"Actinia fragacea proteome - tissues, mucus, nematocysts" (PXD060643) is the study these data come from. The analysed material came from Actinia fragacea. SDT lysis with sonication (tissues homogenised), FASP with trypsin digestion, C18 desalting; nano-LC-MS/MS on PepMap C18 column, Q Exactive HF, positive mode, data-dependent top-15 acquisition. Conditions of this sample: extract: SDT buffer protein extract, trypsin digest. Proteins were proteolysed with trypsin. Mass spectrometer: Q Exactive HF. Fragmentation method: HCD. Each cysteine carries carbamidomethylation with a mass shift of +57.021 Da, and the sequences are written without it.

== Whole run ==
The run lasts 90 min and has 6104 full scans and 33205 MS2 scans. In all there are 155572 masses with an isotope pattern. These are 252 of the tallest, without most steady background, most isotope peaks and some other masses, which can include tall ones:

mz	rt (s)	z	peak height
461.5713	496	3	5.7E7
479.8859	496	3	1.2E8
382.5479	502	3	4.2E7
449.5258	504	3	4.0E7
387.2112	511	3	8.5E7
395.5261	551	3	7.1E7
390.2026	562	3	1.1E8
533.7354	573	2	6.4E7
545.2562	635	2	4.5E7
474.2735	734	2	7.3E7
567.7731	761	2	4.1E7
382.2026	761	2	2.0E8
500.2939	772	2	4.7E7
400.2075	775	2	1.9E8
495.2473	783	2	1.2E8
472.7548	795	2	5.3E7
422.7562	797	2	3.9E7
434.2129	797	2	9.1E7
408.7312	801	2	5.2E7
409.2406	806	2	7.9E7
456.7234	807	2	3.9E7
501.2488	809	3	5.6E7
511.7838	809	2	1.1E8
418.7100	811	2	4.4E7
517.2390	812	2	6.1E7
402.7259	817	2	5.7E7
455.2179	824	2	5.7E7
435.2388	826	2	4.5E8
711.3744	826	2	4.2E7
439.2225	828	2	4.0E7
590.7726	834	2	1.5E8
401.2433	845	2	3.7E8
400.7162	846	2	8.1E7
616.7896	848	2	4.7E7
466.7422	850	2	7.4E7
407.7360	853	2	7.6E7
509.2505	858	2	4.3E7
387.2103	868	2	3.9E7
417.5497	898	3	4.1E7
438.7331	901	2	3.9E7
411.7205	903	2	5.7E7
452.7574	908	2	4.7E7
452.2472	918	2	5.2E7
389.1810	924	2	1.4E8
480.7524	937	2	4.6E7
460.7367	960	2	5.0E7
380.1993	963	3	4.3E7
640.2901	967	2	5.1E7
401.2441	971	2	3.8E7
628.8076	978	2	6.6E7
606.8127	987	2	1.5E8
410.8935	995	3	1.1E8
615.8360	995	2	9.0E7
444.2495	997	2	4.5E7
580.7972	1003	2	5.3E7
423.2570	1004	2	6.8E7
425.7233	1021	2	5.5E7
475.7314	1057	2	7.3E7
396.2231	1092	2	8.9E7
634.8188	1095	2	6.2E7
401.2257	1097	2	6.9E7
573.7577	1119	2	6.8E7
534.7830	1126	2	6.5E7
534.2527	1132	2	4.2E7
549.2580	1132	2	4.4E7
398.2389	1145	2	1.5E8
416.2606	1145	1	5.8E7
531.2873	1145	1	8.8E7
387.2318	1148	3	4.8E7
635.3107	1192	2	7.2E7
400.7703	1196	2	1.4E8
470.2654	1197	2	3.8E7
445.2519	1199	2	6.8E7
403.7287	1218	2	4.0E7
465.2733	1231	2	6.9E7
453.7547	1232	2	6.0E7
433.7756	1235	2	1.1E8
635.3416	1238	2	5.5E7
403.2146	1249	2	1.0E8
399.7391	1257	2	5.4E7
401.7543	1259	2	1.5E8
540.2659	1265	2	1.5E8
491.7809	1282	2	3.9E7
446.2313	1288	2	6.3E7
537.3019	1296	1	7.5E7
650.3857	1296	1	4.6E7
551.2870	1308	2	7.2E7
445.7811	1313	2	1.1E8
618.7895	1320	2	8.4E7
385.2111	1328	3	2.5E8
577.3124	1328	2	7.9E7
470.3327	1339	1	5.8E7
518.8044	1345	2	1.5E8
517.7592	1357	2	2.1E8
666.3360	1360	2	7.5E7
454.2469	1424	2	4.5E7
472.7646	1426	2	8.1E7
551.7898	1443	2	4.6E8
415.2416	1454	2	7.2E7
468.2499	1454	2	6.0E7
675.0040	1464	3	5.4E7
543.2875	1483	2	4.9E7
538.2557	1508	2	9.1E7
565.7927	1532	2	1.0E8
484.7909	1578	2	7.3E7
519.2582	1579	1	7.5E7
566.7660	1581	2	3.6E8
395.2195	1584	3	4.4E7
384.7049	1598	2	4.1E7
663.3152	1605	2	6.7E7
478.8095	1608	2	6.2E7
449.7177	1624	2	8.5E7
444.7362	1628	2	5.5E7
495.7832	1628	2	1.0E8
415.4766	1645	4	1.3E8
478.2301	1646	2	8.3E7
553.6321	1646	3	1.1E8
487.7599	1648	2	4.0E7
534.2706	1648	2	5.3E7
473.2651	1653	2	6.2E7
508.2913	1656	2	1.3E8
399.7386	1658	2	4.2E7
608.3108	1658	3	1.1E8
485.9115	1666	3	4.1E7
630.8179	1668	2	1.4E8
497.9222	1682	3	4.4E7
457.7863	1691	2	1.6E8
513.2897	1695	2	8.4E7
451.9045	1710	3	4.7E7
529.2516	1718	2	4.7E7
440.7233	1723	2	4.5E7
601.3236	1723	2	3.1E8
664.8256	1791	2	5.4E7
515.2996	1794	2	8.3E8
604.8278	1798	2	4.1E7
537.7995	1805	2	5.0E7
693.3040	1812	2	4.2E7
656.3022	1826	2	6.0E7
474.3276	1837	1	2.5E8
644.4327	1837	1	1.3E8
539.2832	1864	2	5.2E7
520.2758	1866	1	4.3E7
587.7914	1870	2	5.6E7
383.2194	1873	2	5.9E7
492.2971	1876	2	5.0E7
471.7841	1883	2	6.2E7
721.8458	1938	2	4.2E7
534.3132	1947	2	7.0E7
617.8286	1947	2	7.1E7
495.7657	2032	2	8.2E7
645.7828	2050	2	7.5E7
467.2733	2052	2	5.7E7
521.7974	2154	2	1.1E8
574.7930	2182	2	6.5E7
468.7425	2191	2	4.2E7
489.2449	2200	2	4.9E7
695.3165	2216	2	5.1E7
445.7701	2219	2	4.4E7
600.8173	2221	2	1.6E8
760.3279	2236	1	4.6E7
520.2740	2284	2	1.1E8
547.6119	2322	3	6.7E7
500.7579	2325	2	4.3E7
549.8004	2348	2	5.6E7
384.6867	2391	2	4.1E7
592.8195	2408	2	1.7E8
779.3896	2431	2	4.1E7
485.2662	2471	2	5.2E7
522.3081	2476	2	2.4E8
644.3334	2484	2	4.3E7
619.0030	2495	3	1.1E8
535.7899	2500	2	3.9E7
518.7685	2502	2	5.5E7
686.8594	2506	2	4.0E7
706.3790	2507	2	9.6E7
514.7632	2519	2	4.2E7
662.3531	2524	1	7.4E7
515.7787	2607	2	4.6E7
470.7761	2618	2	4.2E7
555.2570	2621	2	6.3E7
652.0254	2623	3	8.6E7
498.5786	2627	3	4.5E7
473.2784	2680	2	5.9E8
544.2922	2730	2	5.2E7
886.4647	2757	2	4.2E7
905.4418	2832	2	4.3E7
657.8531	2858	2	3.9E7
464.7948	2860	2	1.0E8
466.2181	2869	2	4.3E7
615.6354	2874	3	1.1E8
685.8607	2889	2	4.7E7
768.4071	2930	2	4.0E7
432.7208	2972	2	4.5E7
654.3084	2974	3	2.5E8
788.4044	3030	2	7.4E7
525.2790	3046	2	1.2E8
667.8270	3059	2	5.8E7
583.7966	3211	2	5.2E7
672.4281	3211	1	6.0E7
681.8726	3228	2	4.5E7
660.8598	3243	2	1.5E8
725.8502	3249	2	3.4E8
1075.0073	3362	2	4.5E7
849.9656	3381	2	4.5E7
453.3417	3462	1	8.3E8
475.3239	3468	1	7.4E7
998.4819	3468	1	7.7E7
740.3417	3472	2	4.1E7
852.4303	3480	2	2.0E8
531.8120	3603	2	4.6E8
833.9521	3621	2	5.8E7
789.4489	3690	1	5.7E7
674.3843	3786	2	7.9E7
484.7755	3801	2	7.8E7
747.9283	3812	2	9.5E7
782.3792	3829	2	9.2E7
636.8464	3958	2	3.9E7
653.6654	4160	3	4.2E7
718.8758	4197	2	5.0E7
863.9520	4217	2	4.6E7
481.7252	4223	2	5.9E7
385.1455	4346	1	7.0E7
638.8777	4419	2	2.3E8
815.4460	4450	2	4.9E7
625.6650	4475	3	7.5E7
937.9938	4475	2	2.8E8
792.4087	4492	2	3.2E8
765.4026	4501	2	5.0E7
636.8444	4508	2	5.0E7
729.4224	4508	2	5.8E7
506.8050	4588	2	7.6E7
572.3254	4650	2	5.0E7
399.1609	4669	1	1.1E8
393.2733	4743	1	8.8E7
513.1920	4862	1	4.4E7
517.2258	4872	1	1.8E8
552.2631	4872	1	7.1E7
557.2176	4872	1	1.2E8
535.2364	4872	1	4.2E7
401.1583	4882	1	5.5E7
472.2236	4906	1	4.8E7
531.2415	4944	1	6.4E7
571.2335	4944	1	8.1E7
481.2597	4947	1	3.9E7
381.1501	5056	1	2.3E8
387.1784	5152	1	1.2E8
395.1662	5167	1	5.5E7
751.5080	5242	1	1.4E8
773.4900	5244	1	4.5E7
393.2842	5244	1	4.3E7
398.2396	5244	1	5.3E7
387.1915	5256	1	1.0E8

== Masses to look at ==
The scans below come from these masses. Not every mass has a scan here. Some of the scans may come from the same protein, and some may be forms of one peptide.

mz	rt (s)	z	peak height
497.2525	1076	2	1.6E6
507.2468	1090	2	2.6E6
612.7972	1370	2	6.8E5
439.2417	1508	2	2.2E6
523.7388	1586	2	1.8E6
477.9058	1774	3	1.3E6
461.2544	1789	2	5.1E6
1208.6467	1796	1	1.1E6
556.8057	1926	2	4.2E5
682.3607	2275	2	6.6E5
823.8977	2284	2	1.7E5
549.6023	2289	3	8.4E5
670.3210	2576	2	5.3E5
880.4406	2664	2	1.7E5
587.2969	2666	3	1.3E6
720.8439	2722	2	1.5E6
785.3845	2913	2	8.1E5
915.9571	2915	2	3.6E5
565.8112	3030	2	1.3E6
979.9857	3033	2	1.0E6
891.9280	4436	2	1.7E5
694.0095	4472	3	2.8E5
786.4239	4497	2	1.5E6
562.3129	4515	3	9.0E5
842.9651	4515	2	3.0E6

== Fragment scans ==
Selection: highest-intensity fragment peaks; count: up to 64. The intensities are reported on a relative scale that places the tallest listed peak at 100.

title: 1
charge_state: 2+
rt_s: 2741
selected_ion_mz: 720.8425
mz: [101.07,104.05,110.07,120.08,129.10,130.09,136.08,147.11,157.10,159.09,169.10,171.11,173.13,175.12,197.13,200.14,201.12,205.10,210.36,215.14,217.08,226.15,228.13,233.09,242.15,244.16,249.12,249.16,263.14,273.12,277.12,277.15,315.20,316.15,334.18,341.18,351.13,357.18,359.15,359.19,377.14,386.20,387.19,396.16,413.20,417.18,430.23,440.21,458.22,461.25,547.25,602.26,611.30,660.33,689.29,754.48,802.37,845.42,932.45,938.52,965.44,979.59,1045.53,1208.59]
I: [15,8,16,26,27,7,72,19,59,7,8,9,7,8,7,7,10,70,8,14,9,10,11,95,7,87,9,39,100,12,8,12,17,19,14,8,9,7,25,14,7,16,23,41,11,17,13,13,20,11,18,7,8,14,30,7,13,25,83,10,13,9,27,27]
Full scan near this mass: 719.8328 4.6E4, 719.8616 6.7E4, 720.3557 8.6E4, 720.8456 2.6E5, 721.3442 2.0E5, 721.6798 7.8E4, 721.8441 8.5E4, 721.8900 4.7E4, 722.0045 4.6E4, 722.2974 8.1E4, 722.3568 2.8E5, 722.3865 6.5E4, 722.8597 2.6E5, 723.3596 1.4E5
Labelled peaks: 147.11 -> y1 +K, 244.16 -> y2 +P, 359.19 -> y3 +D, 547.25 -> y5 +GM, 660.33 -> y6 +L, 845.42 -> y8 +GQ, 932.45 -> y9 +S, 1045.53 -> y10 +I, 1208.59 -> y11 +Y, 233.09 -> b2 +TM, 396.16 -> b3 +Y, 129.10 -> y1-H2O, 130.09 -> y1-NH3, 226.15 -> y2-H2O, 341.18 -> y3-H2O, 205.10 -> a2, 171.11 -> int. LG, 173.13 -> int. IS-CO, 201.12 -> int. IS, 242.15 -> int. QL, 249.16 -> int. YI-CO, 273.12 -> int. SGQ, 277.15 -> int. YI, 386.20 -> int. ISGQ, 417.18 -> int. LGMD, 101.07 -> imm. Q, 104.05 -> imm. M, 136.08 -> imm. Y
Peptide: TMYISGQLGMDPK
ID confidence: secure

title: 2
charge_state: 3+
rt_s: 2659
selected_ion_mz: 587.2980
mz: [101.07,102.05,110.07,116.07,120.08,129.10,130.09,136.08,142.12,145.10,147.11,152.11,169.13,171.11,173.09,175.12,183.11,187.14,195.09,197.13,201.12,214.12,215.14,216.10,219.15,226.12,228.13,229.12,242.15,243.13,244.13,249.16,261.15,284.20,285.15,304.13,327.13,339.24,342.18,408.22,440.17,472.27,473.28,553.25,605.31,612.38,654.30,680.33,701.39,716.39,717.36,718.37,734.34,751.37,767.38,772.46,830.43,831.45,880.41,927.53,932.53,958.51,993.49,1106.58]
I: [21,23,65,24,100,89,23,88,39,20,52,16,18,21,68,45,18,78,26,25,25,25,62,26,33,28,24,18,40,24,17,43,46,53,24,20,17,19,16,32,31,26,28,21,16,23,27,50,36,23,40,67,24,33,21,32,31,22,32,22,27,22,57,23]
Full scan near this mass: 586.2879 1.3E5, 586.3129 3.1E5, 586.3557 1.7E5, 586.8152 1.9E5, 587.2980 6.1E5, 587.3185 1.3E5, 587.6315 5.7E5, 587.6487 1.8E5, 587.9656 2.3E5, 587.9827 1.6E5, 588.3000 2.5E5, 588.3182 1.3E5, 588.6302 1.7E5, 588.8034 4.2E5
Labelled peaks: 147.11 -> y1 +K, 261.15 -> y2 +N, 408.22 -> y3 +F, 680.33 -> y7, 751.37 -> y8 +A, 880.41 -> y9 +E, 993.49 -> y10 +L, 1106.58 -> y11 +I, 215.14 -> b2 +LT, 654.30 -> b6, 767.38 -> b7 +I, 129.10 -> y1-H2O, 130.09 -> y1-NH3, 244.13 -> y2-NH3, 605.31 -> y6-H2O, 734.34 -> y8-NH3, 197.13 -> b2-H2O, 187.14 -> a2, 216.10 -> int. GSA, 440.17 -> int. NMGH, 102.05 -> imm. E, 110.07 -> imm. H, 120.08 -> imm. F
Peptide: LTNMGHILEAGGSAFNK
ID confidence: secure

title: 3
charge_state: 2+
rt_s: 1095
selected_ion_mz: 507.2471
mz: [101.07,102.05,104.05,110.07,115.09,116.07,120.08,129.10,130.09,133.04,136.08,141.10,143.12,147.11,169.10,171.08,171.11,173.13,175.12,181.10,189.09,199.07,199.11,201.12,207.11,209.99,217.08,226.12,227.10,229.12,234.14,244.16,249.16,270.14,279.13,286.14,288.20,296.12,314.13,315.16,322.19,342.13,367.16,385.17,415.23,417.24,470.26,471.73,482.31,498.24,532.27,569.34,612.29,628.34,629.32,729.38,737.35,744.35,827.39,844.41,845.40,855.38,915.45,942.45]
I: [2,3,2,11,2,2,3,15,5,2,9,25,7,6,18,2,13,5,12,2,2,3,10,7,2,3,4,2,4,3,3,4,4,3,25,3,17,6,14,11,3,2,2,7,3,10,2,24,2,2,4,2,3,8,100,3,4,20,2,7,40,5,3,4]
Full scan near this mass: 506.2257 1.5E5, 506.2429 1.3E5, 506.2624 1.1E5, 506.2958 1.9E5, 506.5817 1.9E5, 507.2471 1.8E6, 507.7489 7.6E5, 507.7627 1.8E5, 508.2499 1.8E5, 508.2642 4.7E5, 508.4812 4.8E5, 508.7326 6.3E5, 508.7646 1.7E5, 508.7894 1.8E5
Labelled peaks: 175.12 -> y1 +R, 288.20 -> y2 +I, 417.24 -> y3 +E, 532.27 -> y4 +D, 629.32 -> y5 +P, 315.16 -> y5 2+, 744.35 -> y6 +D, 845.40 -> y7 +T, 942.45 -> y8 +P, 471.73 -> y8 2+, 169.10 -> b2 +AP, 270.14 -> b3 +T, 385.17 -> b4 +D, 612.29 -> y5-NH3, 827.39 -> y7-H2O, 367.16 -> b4-H2O, 141.10 -> a2, 498.24 -> prec-H2O 2+, 171.11 -> int. PT-CO, 181.10 -> int. PT-H2O, 189.09 -> int. TD-CO, 199.07 -> int. TD-H2O, 199.11 -> int. PT, 217.08 -> int. TD, 296.12 -> int. PTD-H2O, 314.13 -> int. PTD, 342.13 -> int. PDE, 102.05 -> imm. E
Peptide: APTDPDEIR
ID confidence: secure

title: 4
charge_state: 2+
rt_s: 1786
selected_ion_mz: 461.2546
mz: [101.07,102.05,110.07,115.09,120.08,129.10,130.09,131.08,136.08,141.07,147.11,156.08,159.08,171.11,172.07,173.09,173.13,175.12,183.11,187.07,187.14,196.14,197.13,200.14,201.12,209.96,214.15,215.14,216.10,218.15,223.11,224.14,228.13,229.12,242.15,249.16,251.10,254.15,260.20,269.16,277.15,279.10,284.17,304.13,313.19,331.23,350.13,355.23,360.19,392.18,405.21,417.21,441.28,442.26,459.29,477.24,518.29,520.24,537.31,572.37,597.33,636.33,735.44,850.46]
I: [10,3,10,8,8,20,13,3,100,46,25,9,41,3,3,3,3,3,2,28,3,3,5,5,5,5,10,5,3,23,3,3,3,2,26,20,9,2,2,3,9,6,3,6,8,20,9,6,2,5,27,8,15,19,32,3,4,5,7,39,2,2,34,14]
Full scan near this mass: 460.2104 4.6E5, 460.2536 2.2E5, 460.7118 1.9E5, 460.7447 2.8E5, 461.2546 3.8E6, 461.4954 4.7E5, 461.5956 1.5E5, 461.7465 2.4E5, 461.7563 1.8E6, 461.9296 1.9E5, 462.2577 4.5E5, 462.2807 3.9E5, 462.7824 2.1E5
Labelled peaks: 147.11 -> y1 +K, 218.15 -> y2 +A, 331.23 -> y3 +I, 459.29 -> y4 +Q, 572.37 -> y5 +I, 735.44 -> y6 +Y, 850.46 -> y7 +D, 187.07 -> b2 +AD, 350.13 -> b3 +Y, 129.10 -> y1-H2O, 130.09 -> y1-NH3, 200.14 -> y2-H2O, 201.12 -> y2-NH3, 441.28 -> y4-H2O, 442.26 -> y4-NH3, 159.08 -> a2, 214.15 -> int. IQ-CO, 242.15 -> int. IQ, 249.16 -> int. YI-CO, 251.10 -> int. DY-CO, 277.15 -> int. YI, 279.10 -> int. DY, 313.19 -> int. QIA, 355.23 -> int. IQI, 392.18 -> int. DYI, 405.21 -> int. YIQ, 518.29 -> int. YIQI, 520.24 -> int. DYIQ, 101.07 -> imm. Q, 136.08 -> imm. Y
Peptide: ADYIQIAK
ID confidence: secure

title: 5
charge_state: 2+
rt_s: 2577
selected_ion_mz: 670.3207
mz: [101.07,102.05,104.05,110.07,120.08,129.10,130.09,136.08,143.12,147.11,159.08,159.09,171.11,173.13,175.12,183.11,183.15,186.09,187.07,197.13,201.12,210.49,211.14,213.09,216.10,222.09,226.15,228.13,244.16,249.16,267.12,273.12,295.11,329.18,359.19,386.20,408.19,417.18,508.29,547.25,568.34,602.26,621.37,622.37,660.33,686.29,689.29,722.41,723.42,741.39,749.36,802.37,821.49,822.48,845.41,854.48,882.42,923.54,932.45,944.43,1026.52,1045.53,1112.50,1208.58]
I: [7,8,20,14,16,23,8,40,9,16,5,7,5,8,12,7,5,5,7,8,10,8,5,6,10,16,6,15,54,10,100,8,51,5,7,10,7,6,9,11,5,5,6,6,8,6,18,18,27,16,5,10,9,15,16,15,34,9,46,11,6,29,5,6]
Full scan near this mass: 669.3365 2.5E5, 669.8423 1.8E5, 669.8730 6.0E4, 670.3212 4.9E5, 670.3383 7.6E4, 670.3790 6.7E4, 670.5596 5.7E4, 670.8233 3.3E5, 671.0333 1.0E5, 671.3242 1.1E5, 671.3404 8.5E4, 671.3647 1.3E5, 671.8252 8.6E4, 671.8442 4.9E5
Relative to scan 1, the neutral mass is about 101.04 Da lighter. Shared peaks include scan 1's y2, y3, y5, y6, y8, y9, y10 and y11. Shifted by that mass: scan 1's b3 to 295.11 (b2 here).
Labelled peaks: 147.11 -> y1 +K, 244.16 -> y2 +P, 359.19 -> y3 +D, 547.25 -> y5 +GM, 660.33 -> y6 +L, 845.41 -> y8 +GQ, 932.45 -> y9 +S, 1045.53 -> y10 +I, 1208.58 -> y11 +Y, 295.11 -> b2 +MY, 408.19 -> b3 +I, 129.10 -> y1-H2O, 130.09 -> y1-NH3, 226.15 -> y2-H2O, 267.12 -> a2, 143.12 -> int. LG-CO, 171.11 -> int. LG, 173.13 -> int. IS-CO, 183.11 -> int. IS-H2O, 186.09 -> int. GQ, 201.12 -> int. IS, 213.09 -> int. DP, 273.12 -> int. SGQ, 386.20 -> int. ISGQ, 417.18 -> int. LGMD, 101.07 -> imm. Q, 104.05 -> imm. M, 136.08 -> imm. Y
Peptide: MYISGQLGMDPK
ID confidence: secure

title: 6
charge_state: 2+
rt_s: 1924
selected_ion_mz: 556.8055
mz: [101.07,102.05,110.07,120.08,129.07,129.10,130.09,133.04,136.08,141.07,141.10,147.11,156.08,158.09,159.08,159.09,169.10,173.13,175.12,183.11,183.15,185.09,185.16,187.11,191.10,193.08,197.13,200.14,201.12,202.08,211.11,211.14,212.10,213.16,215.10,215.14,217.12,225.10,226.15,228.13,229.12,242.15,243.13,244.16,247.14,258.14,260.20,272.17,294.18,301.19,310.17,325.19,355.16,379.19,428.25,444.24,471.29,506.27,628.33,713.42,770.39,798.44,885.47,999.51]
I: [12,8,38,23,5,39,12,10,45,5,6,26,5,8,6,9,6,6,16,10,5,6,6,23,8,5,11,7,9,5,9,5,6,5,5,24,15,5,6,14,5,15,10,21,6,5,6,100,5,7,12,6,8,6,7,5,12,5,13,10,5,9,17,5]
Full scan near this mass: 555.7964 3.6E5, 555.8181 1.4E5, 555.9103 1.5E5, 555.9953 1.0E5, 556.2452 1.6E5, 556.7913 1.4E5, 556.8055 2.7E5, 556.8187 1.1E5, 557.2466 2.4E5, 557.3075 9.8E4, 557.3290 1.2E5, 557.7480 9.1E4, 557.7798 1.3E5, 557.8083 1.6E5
Labelled peaks: 175.12 -> y1 +R, 272.17 -> y2 +P, 628.33 -> y5 +LQD, 798.44 -> y7 +GL, 885.47 -> y8 +S, 999.51 -> y9 +N, 228.13 -> b2 +LN, 158.09 -> y1-NH3, 211.11 -> b2-NH3, 355.16 -> b4-NH3, 200.14 -> a2, 258.14 -> int. SGL, 101.07 -> imm. Q
Peptide: LNSGLLQDPR
ID confidence: secure

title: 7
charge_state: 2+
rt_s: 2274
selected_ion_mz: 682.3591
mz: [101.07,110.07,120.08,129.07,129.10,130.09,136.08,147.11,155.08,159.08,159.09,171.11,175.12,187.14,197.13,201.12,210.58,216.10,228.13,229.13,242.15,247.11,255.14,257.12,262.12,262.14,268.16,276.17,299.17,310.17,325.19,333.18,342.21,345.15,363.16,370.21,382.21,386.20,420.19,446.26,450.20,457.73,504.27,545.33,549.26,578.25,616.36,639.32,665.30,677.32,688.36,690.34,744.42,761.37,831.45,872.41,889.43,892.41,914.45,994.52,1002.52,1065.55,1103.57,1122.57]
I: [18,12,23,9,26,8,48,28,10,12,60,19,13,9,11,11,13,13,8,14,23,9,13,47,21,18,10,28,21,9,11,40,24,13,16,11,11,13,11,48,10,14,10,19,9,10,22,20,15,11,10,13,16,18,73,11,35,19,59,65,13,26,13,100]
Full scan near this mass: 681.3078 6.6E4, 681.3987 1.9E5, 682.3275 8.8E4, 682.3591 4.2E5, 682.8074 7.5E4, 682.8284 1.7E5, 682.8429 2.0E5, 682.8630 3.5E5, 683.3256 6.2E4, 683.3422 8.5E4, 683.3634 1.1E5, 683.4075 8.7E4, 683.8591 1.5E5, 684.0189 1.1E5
Labelled peaks: 147.11 -> y1 +K, 262.14 -> y2 +D, 333.18 -> y3 +A, 446.26 -> y4 +I, 545.33 -> y5 +V, 616.36 -> y6 +A, 744.42 -> y7 +Q, 831.45 -> y8 +S, 994.52 -> y9 +Y, 1065.55 -> y10 +A, 1122.57 -> y11 +G, 129.07 -> b2 +GA, 242.15 -> b3 +I, 299.17 -> b4 +G, 370.21 -> b5 +A, 129.10 -> y1-H2O, 130.09 -> y1-NH3, 101.07 -> a2, 342.21 -> a5, 171.11 -> int. IG, 216.10 -> int. SQ, 386.20 -> int. SQAV, 450.20 -> int. AYSQ, 136.08 -> imm. Y
Peptide: GAIGAYSQAVIADK
ID confidence: secure

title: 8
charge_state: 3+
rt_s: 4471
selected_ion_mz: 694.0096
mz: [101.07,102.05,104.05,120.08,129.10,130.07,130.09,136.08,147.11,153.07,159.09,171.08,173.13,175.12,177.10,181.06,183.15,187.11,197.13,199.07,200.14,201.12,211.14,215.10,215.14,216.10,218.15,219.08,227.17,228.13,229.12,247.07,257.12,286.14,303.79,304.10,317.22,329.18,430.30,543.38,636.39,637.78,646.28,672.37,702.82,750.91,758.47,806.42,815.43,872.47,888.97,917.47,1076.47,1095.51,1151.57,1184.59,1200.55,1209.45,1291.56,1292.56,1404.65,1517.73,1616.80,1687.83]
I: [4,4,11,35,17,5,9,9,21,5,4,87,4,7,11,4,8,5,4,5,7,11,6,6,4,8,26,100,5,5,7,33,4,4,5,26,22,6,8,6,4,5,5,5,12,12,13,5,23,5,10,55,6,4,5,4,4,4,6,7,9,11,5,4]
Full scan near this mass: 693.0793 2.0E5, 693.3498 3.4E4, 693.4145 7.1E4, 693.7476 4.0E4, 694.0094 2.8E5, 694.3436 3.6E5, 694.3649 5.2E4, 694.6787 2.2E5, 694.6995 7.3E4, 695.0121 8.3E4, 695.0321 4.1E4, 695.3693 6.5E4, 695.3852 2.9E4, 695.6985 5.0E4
Labelled peaks: 147.11 -> y1 +K, 218.15 -> y2 +A, 317.22 -> y3 +V, 430.30 -> y4 +I, 543.38 -> y5 +L, 758.47 -> y7 +SQ, 750.91 -> y13 2+, 815.43 -> y14 2+ +E, 888.97 -> y15 2+ +F, 917.47 -> y16 2+ +G, 247.07 -> b2 +DM, 304.10 -> b3 +G, 1209.45 -> b10, 129.10 -> y1-H2O, 130.09 -> y1-NH3, 200.14 -> y2-H2O, 201.12 -> y2-NH3, 806.42 -> y14-H2O 2+, 219.08 -> a2, 216.10 -> int. SQ, 227.17 -> int. LI, 329.18 -> int. LSQ, 101.07 -> imm. Q, 102.05 -> imm. E, 104.05 -> imm. M, 120.08 -> imm. F, 159.09 -> imm. W
Peptide: DMGFEDDRGWLSQLIVAK
ID confidence: secure

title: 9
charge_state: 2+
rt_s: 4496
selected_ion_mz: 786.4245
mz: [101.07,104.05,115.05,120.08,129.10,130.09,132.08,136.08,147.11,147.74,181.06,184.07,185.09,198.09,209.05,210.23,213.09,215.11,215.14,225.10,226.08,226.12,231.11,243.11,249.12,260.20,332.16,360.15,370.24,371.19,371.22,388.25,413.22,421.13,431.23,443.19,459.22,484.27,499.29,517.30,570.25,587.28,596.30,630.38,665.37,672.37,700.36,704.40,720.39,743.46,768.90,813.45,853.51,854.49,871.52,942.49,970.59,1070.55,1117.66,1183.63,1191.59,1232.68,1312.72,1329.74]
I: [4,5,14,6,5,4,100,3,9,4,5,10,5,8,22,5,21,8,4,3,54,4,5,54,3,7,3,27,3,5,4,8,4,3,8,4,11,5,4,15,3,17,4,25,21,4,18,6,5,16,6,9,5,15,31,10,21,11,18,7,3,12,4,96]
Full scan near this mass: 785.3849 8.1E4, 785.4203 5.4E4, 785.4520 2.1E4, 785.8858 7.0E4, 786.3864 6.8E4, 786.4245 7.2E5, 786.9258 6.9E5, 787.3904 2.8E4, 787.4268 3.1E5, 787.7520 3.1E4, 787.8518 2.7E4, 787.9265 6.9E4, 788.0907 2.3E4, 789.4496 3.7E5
Labelled peaks: 147.11 -> y1 +K, 260.20 -> y2 +L, 388.25 -> y3 +Q, 517.30 -> y4 +E, 630.38 -> y5 +L, 743.46 -> y6 +I, 871.52 -> y7 +Q, 970.59 -> y8 +V, 1117.66 -> y9 +F, 1232.68 -> y10 +D, 1329.74 -> y11 +P, 665.37 -> y11 2+, 243.11 -> b2 +NQ, 129.10 -> y1-H2O, 130.09 -> y1-NH3, 370.24 -> y3-H2O, 371.22 -> y3-NH3, 499.29 -> y4-H2O, 853.51 -> y7-H2O, 854.49 -> y7-NH3, 720.39 -> y12-H2O 2+, 225.10 -> b2-H2O, 226.08 -> b2-NH3, 215.11 -> a2, 185.09 -> int. PD-CO, 213.09 -> int. PD, 226.12 -> int. QP, 360.15 -> int. PDF, 371.19 -> int. LEQ, 459.22 -> int. PDFV, 484.27 -> int. QILE, 587.28 -> int. PDFVQ, 700.36 -> int. PDFVQI, 101.07 -> imm. Q, 120.08 -> imm. F
Peptide: NQPDFVQILEQLK
ID confidence: secure

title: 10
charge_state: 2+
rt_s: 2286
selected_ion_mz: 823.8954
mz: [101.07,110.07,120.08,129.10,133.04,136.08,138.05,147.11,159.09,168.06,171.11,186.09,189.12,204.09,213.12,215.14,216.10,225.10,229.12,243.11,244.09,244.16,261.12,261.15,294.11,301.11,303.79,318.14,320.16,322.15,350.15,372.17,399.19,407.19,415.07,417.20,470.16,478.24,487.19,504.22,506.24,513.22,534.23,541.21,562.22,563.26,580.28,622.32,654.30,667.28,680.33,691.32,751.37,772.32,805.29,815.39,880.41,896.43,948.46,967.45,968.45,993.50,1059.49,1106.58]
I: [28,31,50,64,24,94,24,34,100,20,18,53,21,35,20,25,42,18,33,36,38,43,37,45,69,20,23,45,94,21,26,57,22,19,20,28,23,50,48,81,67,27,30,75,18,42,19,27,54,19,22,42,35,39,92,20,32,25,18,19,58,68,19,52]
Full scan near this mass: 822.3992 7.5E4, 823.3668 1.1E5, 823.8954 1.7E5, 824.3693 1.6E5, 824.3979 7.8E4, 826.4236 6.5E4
Compared with scan 2, the neutral mass is about 113.10 Da lighter. The peaks in common include scan 2's y1, y2, y7, y8, y9, y10 and y11. Shifted by that mass: that scan's b6 to 541.21 (b5 here), b7 to 654.30 (b6 here).
Labelled peaks: 147.11 -> y1 +K, 261.15 -> y2 +N, 680.33 -> y7, 751.37 -> y8 +A, 880.41 -> y9 +E, 993.50 -> y10 +L, 1106.58 -> y11 +I, 622.32 -> y12 2+ +H, 216.10 -> b2 +TN, 541.21 -> b5 +MGH, 654.30 -> b6 +I, 896.43 -> b8 +LE, 967.45 -> b9 +A, 129.10 -> y1-H2O, 513.22 -> a5, 815.39 -> prec-NH3 2+, 186.09 -> int. AGG, 110.07 -> imm. H, 120.08 -> imm. F
Peptide: TNMGHILEAGGSAFNK
ID confidence: secure

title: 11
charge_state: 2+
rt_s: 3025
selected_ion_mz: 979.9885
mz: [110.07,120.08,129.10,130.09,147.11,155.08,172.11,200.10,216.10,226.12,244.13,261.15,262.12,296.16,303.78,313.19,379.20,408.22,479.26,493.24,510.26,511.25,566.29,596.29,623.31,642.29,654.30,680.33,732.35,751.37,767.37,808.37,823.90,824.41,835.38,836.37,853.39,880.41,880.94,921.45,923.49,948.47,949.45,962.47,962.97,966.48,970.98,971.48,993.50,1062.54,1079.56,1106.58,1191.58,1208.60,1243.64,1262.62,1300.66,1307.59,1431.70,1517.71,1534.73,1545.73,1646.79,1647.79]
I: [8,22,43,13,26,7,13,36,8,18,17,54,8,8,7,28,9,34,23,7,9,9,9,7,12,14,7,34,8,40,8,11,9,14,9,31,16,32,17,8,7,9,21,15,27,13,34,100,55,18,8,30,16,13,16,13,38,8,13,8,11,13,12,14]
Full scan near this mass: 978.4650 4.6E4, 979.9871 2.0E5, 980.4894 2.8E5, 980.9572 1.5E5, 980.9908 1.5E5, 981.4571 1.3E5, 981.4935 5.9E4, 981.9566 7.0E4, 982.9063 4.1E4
Against scan 2, this peptide measures about 199.09 Da heavier. The peaks in common include scan 2's y1, y2, y3, y7, y8, y9, y10 and y11. Moved by the same mass: scan 2's b6 to 853.39 (b8 here), b7 to 966.48 (b9 here).
Labelled peaks: 147.11 -> y1 +K, 261.15 -> y2 +N, 408.22 -> y3 +F, 479.26 -> y4 +A, 566.29 -> y5 +S, 623.31 -> y6 +G, 680.33 -> y7 +G, 751.37 -> y8 +A, 880.41 -> y9 +E, 993.50 -> y10 +L, 1106.58 -> y11 +I, 1243.64 -> y12 +H, 1300.66 -> y13 +G, 1431.70 -> y14 +M, 1545.73 -> y15 +N, 1646.79 -> y16 +T, 823.90 -> y16 2+, 200.10 -> b2 +QA, 313.19 -> b3 +L, 853.39 -> b8, 966.48 -> b9 +I, 1079.56 -> b10 +L, 1208.60 -> b11 +E, 129.10 -> y1-H2O, 130.09 -> y1-NH3, 244.13 -> y2-NH3, 296.16 -> b3-NH3, 510.26 -> b5-H2O, 511.25 -> b5-NH3, 642.29 -> b6-NH3, 835.38 -> b8-H2O, 836.37 -> b8-NH3, 948.47 -> b9-H2O, 949.45 -> b9-NH3, 1062.54 -> b10-NH3, 1191.58 -> b11-NH3, 596.29 -> b11-NH3 2+, 1262.62 -> b12-NH3, 732.35 -> b15-NH3 2+, 1534.73 -> b16-NH3, 767.37 -> b16-H2O 2+, 172.11 -> a2, 970.98 -> prec-H2O 2+, 971.48 -> prec-NH3 2+, 216.10 -> int. TN, 262.12 -> int. FN, 110.07 -> imm. H, 120.08 -> imm. F, 1647.79 -> y16 isotope
Peptide: QALTNMGHILEAGGSAFNK
ID confidence: secure

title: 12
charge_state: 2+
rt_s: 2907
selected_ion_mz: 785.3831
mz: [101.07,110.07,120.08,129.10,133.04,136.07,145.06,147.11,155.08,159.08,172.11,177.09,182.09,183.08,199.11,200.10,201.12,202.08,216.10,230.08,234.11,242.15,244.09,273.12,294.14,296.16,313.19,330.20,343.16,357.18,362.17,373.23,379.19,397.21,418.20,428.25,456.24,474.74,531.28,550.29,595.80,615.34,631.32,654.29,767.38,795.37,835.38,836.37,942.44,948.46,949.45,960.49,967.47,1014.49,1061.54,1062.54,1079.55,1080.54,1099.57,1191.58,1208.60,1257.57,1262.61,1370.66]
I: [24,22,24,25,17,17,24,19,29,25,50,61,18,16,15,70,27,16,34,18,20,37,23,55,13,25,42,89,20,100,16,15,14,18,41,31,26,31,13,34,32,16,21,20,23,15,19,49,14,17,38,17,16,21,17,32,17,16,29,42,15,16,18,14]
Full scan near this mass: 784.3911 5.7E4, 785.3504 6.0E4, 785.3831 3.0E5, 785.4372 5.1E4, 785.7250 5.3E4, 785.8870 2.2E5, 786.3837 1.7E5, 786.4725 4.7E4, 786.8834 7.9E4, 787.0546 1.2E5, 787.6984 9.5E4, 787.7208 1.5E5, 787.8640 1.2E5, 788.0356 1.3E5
Relative to scan 11, this peptide measures about 389.21 Da lighter. Recurring here: that scan's b2, b3, b10 and b11. Shifted by that mass: that scan's y6 to 234.11 (y3 here), y8 to 362.17 (y5 here), y16 to 1257.57 (y13 here).
Labelled peaks: 177.09 -> y2 +SA, 234.11 -> y3 +G, 362.17 -> y5 +AG, 1257.57 -> y13, 1370.66 -> y14 +L, 200.10 -> b2 +QA, 313.19 -> b3 +L, 1079.55 -> b10, 1208.60 -> b11 +E, 159.08 -> y2-H2O, 216.10 -> y3-H2O, 273.12 -> y4-H2O, 182.09 -> b2-H2O, 183.08 -> b2-NH3, 296.16 -> b3-NH3, 397.21 -> b4-NH3, 835.38 -> b8-H2O, 836.37 -> b8-NH3, 418.20 -> b8-H2O 2+, 948.46 -> b9-H2O, 949.45 -> b9-NH3, 474.74 -> b9-H2O 2+, 1061.54 -> b10-H2O, 1062.54 -> b10-NH3, 531.28 -> b10-H2O 2+, 1191.58 -> b11-NH3, 595.80 -> b11-H2O 2+, 1262.61 -> b12-NH3, 631.32 -> b12-H2O 2+, 101.07 -> a1, 172.11 -> a2, 145.06 -> int. GS, 202.08 -> int. GGS, 110.07 -> imm. H
Peptide: QALTNMGHILEAGGSA
ID confidence: probable

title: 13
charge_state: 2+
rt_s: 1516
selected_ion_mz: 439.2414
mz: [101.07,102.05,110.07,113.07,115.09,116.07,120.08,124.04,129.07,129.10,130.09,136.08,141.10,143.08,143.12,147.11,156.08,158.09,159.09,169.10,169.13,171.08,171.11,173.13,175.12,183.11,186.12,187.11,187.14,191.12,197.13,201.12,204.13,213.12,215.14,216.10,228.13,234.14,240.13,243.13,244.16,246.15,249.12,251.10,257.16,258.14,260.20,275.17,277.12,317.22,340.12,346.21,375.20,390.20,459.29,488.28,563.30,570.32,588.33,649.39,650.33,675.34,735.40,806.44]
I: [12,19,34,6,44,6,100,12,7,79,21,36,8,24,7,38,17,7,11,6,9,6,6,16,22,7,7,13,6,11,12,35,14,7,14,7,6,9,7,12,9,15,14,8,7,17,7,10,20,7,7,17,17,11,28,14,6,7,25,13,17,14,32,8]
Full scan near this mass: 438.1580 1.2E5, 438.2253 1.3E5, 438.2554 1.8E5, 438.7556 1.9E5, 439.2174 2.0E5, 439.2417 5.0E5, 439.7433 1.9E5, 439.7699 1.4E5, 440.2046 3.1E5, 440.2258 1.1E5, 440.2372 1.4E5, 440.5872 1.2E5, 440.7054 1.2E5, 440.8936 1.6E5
Labelled peaks: 147.11 -> y1 +K, 275.17 -> y2 +Q, 346.21 -> y3 +A, 459.29 -> y4 +L, 588.33 -> y5 +E, 735.40 -> y6 +F, 806.44 -> y7 +A, 143.08 -> b2 +AA, 129.10 -> y1-H2O, 130.09 -> y1-NH3, 257.16 -> y2-H2O, 258.14 -> y2-NH3, 570.32 -> y5-H2O, 115.09 -> a2, 390.20 -> int. FEL, 101.07 -> imm. Q, 102.05 -> imm. E, 120.08 -> imm. F
Peptide: AAFELAQK
ID confidence: secure

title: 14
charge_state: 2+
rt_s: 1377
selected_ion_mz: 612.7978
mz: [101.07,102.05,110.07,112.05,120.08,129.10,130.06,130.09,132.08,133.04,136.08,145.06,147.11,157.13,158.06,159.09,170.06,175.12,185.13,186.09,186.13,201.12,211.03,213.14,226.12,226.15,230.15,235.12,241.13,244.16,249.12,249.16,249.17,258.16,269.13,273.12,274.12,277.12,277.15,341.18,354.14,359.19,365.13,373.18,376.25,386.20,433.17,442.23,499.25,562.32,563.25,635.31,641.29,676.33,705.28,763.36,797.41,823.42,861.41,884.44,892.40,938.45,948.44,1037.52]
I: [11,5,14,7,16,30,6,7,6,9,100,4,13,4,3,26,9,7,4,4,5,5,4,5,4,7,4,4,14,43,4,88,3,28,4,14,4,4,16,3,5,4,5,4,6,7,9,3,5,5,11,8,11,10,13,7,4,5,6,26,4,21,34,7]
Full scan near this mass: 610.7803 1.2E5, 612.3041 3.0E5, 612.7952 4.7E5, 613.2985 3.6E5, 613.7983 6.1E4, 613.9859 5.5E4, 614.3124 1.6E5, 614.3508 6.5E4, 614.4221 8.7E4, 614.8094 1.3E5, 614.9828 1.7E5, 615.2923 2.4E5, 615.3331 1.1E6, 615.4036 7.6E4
Compared with scan 5, the neutral mass is about 115.05 Da lighter. Shared peaks include that scan's y1, y2 and y3.
Labelled peaks: 147.11 -> y1 +K, 244.16 -> y2 +P, 359.19 -> y3 +D, 563.25 -> y5 +GM[Oxidation], 676.33 -> y6 +L, 861.41 -> y8 +GQ, 948.44 -> y9 +S, 277.15 -> b2 +YI, 129.10 -> y1-H2O, 130.09 -> y1-NH3, 226.15 -> y2-H2O, 341.18 -> y3-H2O, 442.23 -> y4-CH4SO, 499.25 -> y5-CH4SO, 273.12 -> y5-H2O 2+, 797.41 -> y8-CH4SO, 884.44 -> y9-CH4SO, 249.16 -> a2, 145.06 -> int. SG, 186.09 -> int. GQ, 201.12 -> int. IS, 386.20 -> int. ISGQ, 433.17 -> int. LGM[Oxidation]D, 101.07 -> imm. Q, 136.08 -> imm. Y
Peptide: YISGQLGM[Oxidation]DPK
ID confidence: secure

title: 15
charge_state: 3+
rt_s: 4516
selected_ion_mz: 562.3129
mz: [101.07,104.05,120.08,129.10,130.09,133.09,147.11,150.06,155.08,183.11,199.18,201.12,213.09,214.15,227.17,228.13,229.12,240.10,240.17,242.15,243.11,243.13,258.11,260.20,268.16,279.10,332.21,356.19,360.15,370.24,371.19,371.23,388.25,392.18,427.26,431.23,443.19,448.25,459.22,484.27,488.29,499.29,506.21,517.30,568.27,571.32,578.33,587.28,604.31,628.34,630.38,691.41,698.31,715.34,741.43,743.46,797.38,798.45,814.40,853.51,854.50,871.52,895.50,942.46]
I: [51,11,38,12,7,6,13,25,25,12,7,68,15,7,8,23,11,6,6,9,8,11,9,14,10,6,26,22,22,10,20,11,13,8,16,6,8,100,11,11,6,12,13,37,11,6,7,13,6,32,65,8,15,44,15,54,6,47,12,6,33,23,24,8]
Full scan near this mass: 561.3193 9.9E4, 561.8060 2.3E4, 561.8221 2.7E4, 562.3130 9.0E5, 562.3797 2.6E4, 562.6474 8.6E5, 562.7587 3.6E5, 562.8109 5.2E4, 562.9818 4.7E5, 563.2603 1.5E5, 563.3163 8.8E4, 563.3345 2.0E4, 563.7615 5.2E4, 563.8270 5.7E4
Against scan 9, this peptide measures about 113.08 Da heavier. Recurring here: that scan's y1, y2, y3, y4, y5, y6 and y7. Moved by the same mass: scan 9's b2 to 356.19 (b3 here).
Labelled peaks: 147.11 -> y1 +K, 260.20 -> y2 +L, 388.25 -> y3 +Q, 517.30 -> y4 +E, 630.38 -> y5 +L, 743.46 -> y6 +I, 871.52 -> y7 +Q, 228.13 -> b2 +LN, 356.19 -> b3 +Q, 568.27 -> b5 +PD, 715.34 -> b6 +F, 814.40 -> b7 +V, 942.46 -> b8 +Q, 129.10 -> y1-H2O, 130.09 -> y1-NH3, 370.24 -> y3-H2O, 371.23 -> y3-NH3, 499.29 -> y4-H2O, 853.51 -> y7-H2O, 854.50 -> y7-NH3, 427.26 -> y7-H2O 2+, 698.31 -> b6-NH3, 797.38 -> b7-NH3, 199.18 -> int. IL-CO, 213.09 -> int. PD, 214.15 -> int. QI-CO, 227.17 -> int. IL, 240.10 -> int. EQ-H2O, 242.15 -> int. QI, 243.11 -> int. NQ, 243.13 -> int. LE, 258.11 -> int. EQ, 360.15 -> int. PDF, 371.19 -> int. LEQ, 459.22 -> int. PDFV, 484.27 -> int. QILE, 587.28 -> int. PDFVQ, 101.07 -> imm. Q, 120.08 -> imm. F
Peptide: LNQPDFVQILEQLK
ID confidence: secure

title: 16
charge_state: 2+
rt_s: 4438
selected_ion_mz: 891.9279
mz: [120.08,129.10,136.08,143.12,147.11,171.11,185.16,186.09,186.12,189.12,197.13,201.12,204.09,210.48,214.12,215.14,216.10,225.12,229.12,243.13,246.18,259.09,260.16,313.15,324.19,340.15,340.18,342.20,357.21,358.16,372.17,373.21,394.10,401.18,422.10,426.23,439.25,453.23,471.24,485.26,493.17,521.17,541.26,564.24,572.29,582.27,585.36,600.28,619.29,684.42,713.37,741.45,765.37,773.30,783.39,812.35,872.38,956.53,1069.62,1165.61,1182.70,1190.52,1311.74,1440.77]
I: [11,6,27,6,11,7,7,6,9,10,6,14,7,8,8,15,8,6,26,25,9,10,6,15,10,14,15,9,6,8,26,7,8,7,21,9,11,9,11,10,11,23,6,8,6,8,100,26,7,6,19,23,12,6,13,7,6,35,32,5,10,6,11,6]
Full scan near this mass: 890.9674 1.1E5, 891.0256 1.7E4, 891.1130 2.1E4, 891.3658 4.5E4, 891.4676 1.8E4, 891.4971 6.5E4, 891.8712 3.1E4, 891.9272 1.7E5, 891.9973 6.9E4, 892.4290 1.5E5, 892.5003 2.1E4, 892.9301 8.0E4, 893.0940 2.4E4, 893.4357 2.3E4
Labelled peaks: 189.12 -> y2 +AV, 260.16 -> y3 +A, 243.13 -> b2 +EL, 358.16 -> b3 +D, 783.39 -> b7, 171.11 -> y2-H2O, 225.12 -> b2-H2O, 340.15 -> b3-H2O, 765.37 -> b7-H2O, 215.14 -> a2, 120.08 -> imm. F, 136.08 -> imm. Y
Peptide: ELDPTNITFYTNNAAV
ID confidence: probable

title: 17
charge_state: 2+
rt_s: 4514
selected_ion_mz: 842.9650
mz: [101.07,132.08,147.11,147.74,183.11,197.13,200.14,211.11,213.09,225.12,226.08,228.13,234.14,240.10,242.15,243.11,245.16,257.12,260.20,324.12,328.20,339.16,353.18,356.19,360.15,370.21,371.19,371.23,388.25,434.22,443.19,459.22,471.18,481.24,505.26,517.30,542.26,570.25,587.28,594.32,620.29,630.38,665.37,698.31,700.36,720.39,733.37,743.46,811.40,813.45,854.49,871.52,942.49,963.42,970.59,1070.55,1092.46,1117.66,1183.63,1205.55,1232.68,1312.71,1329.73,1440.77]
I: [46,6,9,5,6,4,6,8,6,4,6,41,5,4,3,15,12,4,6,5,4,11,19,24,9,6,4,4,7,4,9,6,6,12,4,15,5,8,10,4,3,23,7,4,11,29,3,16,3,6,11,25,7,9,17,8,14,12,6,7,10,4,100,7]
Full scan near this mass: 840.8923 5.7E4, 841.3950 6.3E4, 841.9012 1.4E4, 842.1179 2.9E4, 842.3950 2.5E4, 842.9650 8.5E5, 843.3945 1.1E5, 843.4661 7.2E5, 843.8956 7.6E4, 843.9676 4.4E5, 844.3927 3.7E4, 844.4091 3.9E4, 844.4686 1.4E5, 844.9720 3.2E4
The same neutral mass as scan 15, in a different charge state and at about the same time. The peaks in common include scan 15's b3, y1, y2, y3, y4, y5, y6 and y7.
Labelled peaks: 147.11 -> y1 +K, 260.20 -> y2 +L, 388.25 -> y3 +Q, 517.30 -> y4 +E, 630.38 -> y5 +L, 743.46 -> y6 +I, 871.52 -> y7 +Q, 970.59 -> y8 +V, 1117.66 -> y9 +F, 1232.68 -> y10 +D, 1329.73 -> y11 +P, 665.37 -> y11 2+, 228.13 -> b2 +LN, 356.19 -> b3 +Q, 371.23 -> y3-NH3, 854.49 -> y7-NH3, 1312.71 -> y11-NH3, 1440.77 -> y12-NH3, 720.39 -> y12-H2O 2+, 211.11 -> b2-NH3, 339.16 -> b3-NH3, 698.31 -> b6-NH3, 200.14 -> a2, 328.20 -> a3, 213.09 -> int. PD, 242.15 -> int. QI, 243.11 -> int. NQ, 353.18 -> int. LEQ-H2O, 360.15 -> int. PDF, 371.19 -> int. LEQ, 459.22 -> int. PDFV, 587.28 -> int. PDFVQ, 700.36 -> int. PDFVQI, 101.07 -> imm. Q
Peptide: LNQPDFVQILEQLK
ID confidence: secure

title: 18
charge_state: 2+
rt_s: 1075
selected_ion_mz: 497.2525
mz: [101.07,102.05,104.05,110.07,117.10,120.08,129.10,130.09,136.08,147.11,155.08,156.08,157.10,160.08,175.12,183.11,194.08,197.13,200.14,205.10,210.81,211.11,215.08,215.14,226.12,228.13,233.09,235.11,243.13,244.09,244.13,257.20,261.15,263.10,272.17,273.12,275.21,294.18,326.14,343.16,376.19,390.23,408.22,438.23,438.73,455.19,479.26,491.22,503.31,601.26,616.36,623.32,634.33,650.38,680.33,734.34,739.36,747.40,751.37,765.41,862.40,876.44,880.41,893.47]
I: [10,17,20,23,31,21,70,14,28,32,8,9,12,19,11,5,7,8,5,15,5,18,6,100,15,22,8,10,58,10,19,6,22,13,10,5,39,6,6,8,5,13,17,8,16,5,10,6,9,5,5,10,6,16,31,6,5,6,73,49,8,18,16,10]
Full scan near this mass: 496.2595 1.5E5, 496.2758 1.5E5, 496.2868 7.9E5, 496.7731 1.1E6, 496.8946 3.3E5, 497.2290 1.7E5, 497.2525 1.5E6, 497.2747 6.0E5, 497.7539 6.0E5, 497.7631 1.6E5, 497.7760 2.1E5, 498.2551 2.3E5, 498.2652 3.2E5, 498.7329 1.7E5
Relative to scan 10, the neutral mass is about 653.29 Da lighter. Recurring here: scan 10's y1, y2, y7, y8 and y9. Shifted by that mass: scan 10's b8 to 243.13 (b2 here).
Labelled peaks: 147.11 -> y1 +K, 261.15 -> y2 +N, 408.22 -> y3 +F, 479.26 -> y4 +A, 623.32 -> y6 +GS, 680.33 -> y7 +G, 751.37 -> y8 +A, 376.19 -> y8 2+, 880.41 -> y9 +E, 243.13 -> b2 +LE, 129.10 -> y1-H2O, 130.09 -> y1-NH3, 244.13 -> y2-NH3, 734.34 -> y8-NH3, 862.40 -> y9-H2O, 215.14 -> a2, 273.12 -> int. AGGS, 102.05 -> imm. E, 120.08 -> imm. F
Peptide: LEAGGSAFNK
ID confidence: secure

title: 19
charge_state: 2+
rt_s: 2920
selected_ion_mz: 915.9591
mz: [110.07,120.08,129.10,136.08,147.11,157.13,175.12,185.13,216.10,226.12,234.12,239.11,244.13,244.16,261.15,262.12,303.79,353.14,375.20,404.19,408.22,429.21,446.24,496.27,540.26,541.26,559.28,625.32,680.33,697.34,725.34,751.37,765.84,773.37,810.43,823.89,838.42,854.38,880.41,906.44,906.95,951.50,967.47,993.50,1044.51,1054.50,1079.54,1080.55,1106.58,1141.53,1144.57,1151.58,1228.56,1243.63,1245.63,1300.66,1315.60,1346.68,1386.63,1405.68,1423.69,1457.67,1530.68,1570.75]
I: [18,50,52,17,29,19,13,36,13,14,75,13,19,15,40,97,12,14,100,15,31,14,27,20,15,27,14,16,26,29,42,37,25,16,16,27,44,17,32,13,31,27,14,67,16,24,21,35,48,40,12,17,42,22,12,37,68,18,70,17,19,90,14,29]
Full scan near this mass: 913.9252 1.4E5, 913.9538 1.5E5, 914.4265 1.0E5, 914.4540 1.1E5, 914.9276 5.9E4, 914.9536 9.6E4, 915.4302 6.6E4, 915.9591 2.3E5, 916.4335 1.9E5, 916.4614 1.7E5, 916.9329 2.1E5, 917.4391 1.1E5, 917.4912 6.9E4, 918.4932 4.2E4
Compared with scan 2, this peptide measures about 71.03 Da heavier. Recurring here: that scan's y1, y2, y3, y7, y8, y9, y10 and y11. Shifted by that mass: that scan's b6 to 725.34 (b7 here), b7 to 838.42 (b8 here).
Labelled peaks: 147.11 -> y1 +K, 261.15 -> y2 +N, 408.22 -> y3 +F, 680.33 -> y7, 751.37 -> y8 +A, 880.41 -> y9 +E, 993.50 -> y10 +L, 1106.58 -> y11 +I, 1243.63 -> y12 +H, 1300.66 -> y13 +G, 773.37 -> y15 2+ +NM, 823.89 -> y16 2+ +T, 185.13 -> b2 +AL, 725.34 -> b7, 838.42 -> b8 +I, 951.50 -> b9 +L, 1080.55 -> b10 +E, 1151.58 -> b11 +A, 1423.69 -> b15, 1570.75 -> b16 +F, 129.10 -> y1-H2O, 244.13 -> y2-NH3, 1405.68 -> b15-H2O, 157.13 -> a2, 697.34 -> a7, 810.43 -> a8, 906.95 -> prec-H2O 2+, 216.10 -> int. TN, 234.12 -> int. FN-CO, 262.12 -> int. FN, 110.07 -> imm. H, 120.08 -> imm. F
Peptide: ALTNMGHILEAGGSAFNK
ID confidence: secure

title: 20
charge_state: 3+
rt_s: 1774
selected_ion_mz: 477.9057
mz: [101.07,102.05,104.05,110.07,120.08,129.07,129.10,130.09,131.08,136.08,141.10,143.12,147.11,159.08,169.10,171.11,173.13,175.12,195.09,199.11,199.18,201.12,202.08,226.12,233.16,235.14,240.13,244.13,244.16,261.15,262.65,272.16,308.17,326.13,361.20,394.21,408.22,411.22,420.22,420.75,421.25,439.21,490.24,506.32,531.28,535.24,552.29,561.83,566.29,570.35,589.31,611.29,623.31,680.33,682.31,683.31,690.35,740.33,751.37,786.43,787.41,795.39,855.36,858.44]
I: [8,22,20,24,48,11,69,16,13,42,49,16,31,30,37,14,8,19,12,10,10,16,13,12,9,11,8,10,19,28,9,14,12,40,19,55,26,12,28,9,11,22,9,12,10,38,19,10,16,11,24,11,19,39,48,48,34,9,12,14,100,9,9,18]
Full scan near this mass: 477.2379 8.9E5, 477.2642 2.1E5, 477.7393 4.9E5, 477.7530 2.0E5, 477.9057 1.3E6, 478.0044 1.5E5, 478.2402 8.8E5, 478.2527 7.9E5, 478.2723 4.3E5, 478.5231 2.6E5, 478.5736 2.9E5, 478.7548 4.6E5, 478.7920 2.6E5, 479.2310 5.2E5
Against scan 10, this peptide measures about 215.08 Da lighter. Recurring here: that scan's y1, y2, y7 and y8. Shifted by that mass: that scan's b5 to 326.13 (b3 here), b6 to 439.21 (b4 here).
Labelled peaks: 147.11 -> y1 +K, 261.15 -> y2 +N, 131.08 -> y2 2+, 408.22 -> y3 +F, 240.13 -> y4 2+ +A, 566.29 -> y5 +S, 623.31 -> y6 +G, 680.33 -> y7 +G, 751.37 -> y8 +A, 326.13 -> b3 +MGH, 439.21 -> b4 +I, 552.29 -> b5 +L, 129.10 -> y1-H2O, 130.09 -> y1-NH3, 244.13 -> y2-NH3, 411.22 -> a4, 202.08 -> int. GGS, 308.17 -> int. GHI, 421.25 -> int. GHIL, 102.05 -> imm. E, 104.05 -> imm. M, 110.07 -> imm. H, 120.08 -> imm. F
Peptide: MGHILEAGGSAFNK
ID confidence: secure

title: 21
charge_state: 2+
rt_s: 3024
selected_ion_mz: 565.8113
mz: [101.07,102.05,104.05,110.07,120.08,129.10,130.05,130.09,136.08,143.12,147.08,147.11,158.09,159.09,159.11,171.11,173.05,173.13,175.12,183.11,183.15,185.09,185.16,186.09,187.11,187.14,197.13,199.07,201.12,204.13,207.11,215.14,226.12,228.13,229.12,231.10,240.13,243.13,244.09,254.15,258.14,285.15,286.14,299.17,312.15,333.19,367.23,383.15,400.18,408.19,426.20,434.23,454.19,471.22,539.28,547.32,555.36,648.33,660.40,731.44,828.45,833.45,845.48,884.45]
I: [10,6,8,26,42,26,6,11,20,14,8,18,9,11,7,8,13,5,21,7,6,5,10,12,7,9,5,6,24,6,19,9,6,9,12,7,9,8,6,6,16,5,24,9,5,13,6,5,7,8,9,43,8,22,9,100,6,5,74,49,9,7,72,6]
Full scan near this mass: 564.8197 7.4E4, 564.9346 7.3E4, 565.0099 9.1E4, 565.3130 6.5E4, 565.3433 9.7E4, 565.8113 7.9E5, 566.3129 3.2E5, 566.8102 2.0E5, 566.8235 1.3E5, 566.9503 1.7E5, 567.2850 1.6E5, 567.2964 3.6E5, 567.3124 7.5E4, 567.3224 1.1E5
Labelled peaks: 175.12 -> y1 +R, 333.19 -> y3 +SA, 434.23 -> y4 +T, 547.32 -> y5 +L, 660.40 -> y6 +I, 731.44 -> y7 +A, 845.48 -> y8 +N, 173.05 -> b2 +DG, 286.14 -> b3 +L, 400.18 -> b4 +N, 471.22 -> b5 +A, 158.09 -> y1-NH3, 828.45 -> y8-NH3, 383.15 -> b4-NH3, 454.19 -> b5-NH3, 258.14 -> a3, 143.12 -> int. GL-CO, 171.11 -> int. GL, 186.09 -> int. NA, 187.14 -> int. LT-CO, 197.13 -> int. LT-H2O, 215.14 -> int. LT, 228.13 -> int. LN, 285.15 -> int. GLN, 299.17 -> int. LNA
Peptide: DGLNAILTSAR
ID confidence: secure

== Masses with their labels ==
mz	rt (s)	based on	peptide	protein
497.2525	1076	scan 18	LEAGGSAFNK	2-iminobutanoate/2-iminopropanoate deaminase-like isoform X2 (A0A6P8HGF7)
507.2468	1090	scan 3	APTDPDEIR	Stress-induced-phosphoprotein 1 (A0A6P8I070)
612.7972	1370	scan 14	YISGQLGM[Oxidation]DPK	2-iminobutanoate/2-iminopropanoate deaminase-like isoform X2 (A0A6P8HGF7)
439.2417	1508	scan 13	AAFELAQK	Stress-induced-phosphoprotein 1 (A0A6P8I070)
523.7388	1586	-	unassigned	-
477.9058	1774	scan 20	MGHILEAGGSAFNK	2-iminobutanoate/2-iminopropanoate deaminase-like isoform X2 (A0A6P8HGF7)
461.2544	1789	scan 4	ADYIQIAK	Stress-induced-phosphoprotein 1 (A0A6P8I070)
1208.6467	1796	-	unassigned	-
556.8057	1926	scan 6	LNSGLLQDPR	Stress-induced-phosphoprotein 1 (A0A6P8I070)
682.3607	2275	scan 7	GAIGAYSQAVIADK	2-iminobutanoate/2-iminopropanoate deaminase-like isoform X2 (A0A6P8HGF7)
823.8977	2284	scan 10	TNMGHILEAGGSAFNK	2-iminobutanoate/2-iminopropanoate deaminase-like isoform X2 (A0A6P8HGF7)
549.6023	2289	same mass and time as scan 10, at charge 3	TNMGHILEAGGSAFNK	2-iminobutanoate/2-iminopropanoate deaminase-like isoform X2 (A0A6P8HGF7)
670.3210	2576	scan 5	MYISGQLGMDPK	2-iminobutanoate/2-iminopropanoate deaminase-like isoform X2 (A0A6P8HGF7)
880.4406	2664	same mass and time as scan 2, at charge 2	LTNMGHILEAGGSAFNK	2-iminobutanoate/2-iminopropanoate deaminase-like isoform X2 (A0A6P8HGF7)
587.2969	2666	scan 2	LTNMGHILEAGGSAFNK	2-iminobutanoate/2-iminopropanoate deaminase-like isoform X2 (A0A6P8HGF7)
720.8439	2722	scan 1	TMYISGQLGMDPK	2-iminobutanoate/2-iminopropanoate deaminase-like isoform X2 (A0A6P8HGF7)
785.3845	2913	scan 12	QALTNMGHILEAGGSA	2-iminobutanoate/2-iminopropanoate deaminase-like isoform X2 (A0A6P8HGF7)
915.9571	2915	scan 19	ALTNMGHILEAGGSAFNK	2-iminobutanoate/2-iminopropanoate deaminase-like isoform X2 (A0A6P8HGF7)
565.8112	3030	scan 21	DGLNAILTSAR	Stress-induced-phosphoprotein 1 (A0A6P8I070)
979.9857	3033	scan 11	QALTNMGHILEAGGSAFNK	2-iminobutanoate/2-iminopropanoate deaminase-like isoform X2 (A0A6P8HGF7)
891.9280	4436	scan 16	ELDPTNITFYTNNAAV	Stress-induced-phosphoprotein 1 (A0A6P8I070)
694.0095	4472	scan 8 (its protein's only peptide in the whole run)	DMGFEDDRGWLSQLIVAK	Sequestosome-1-like (A0A6P8HLP8) (rests on one peptide)
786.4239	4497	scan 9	NQPDFVQILEQLK	Stress-induced-phosphoprotein 1 (A0A6P8I070)
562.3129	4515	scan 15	LNQPDFVQILEQLK	Stress-induced-phosphoprotein 1 (A0A6P8I070)
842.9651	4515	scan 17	LNQPDFVQILEQLK	Stress-induced-phosphoprotein 1 (A0A6P8I070)

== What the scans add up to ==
- Scans 1, 2, 5, 7, 10, 11, 12, 14, 18, 19 and 20: 11 peptides of 2-iminobutanoate/2-iminopropanoate deaminase-like isoform X2 (LOC116288938, A0A6P8HGF7, Actinia tenebrosa). These scans cover residues 24-50 and 65-83 of its 143 residues.
- Scans 3, 4, 6, 9, 13, 15, 16, 17 and 21: 8 peptides of Stress-induced-phosphoprotein 1 (LOC116296946, A0A6P8I070, Actinia tenebrosa). These scans cover residues 149-162, 168-177, 263-278, 304-311, 418-425 and 476-495 of its 552 residues.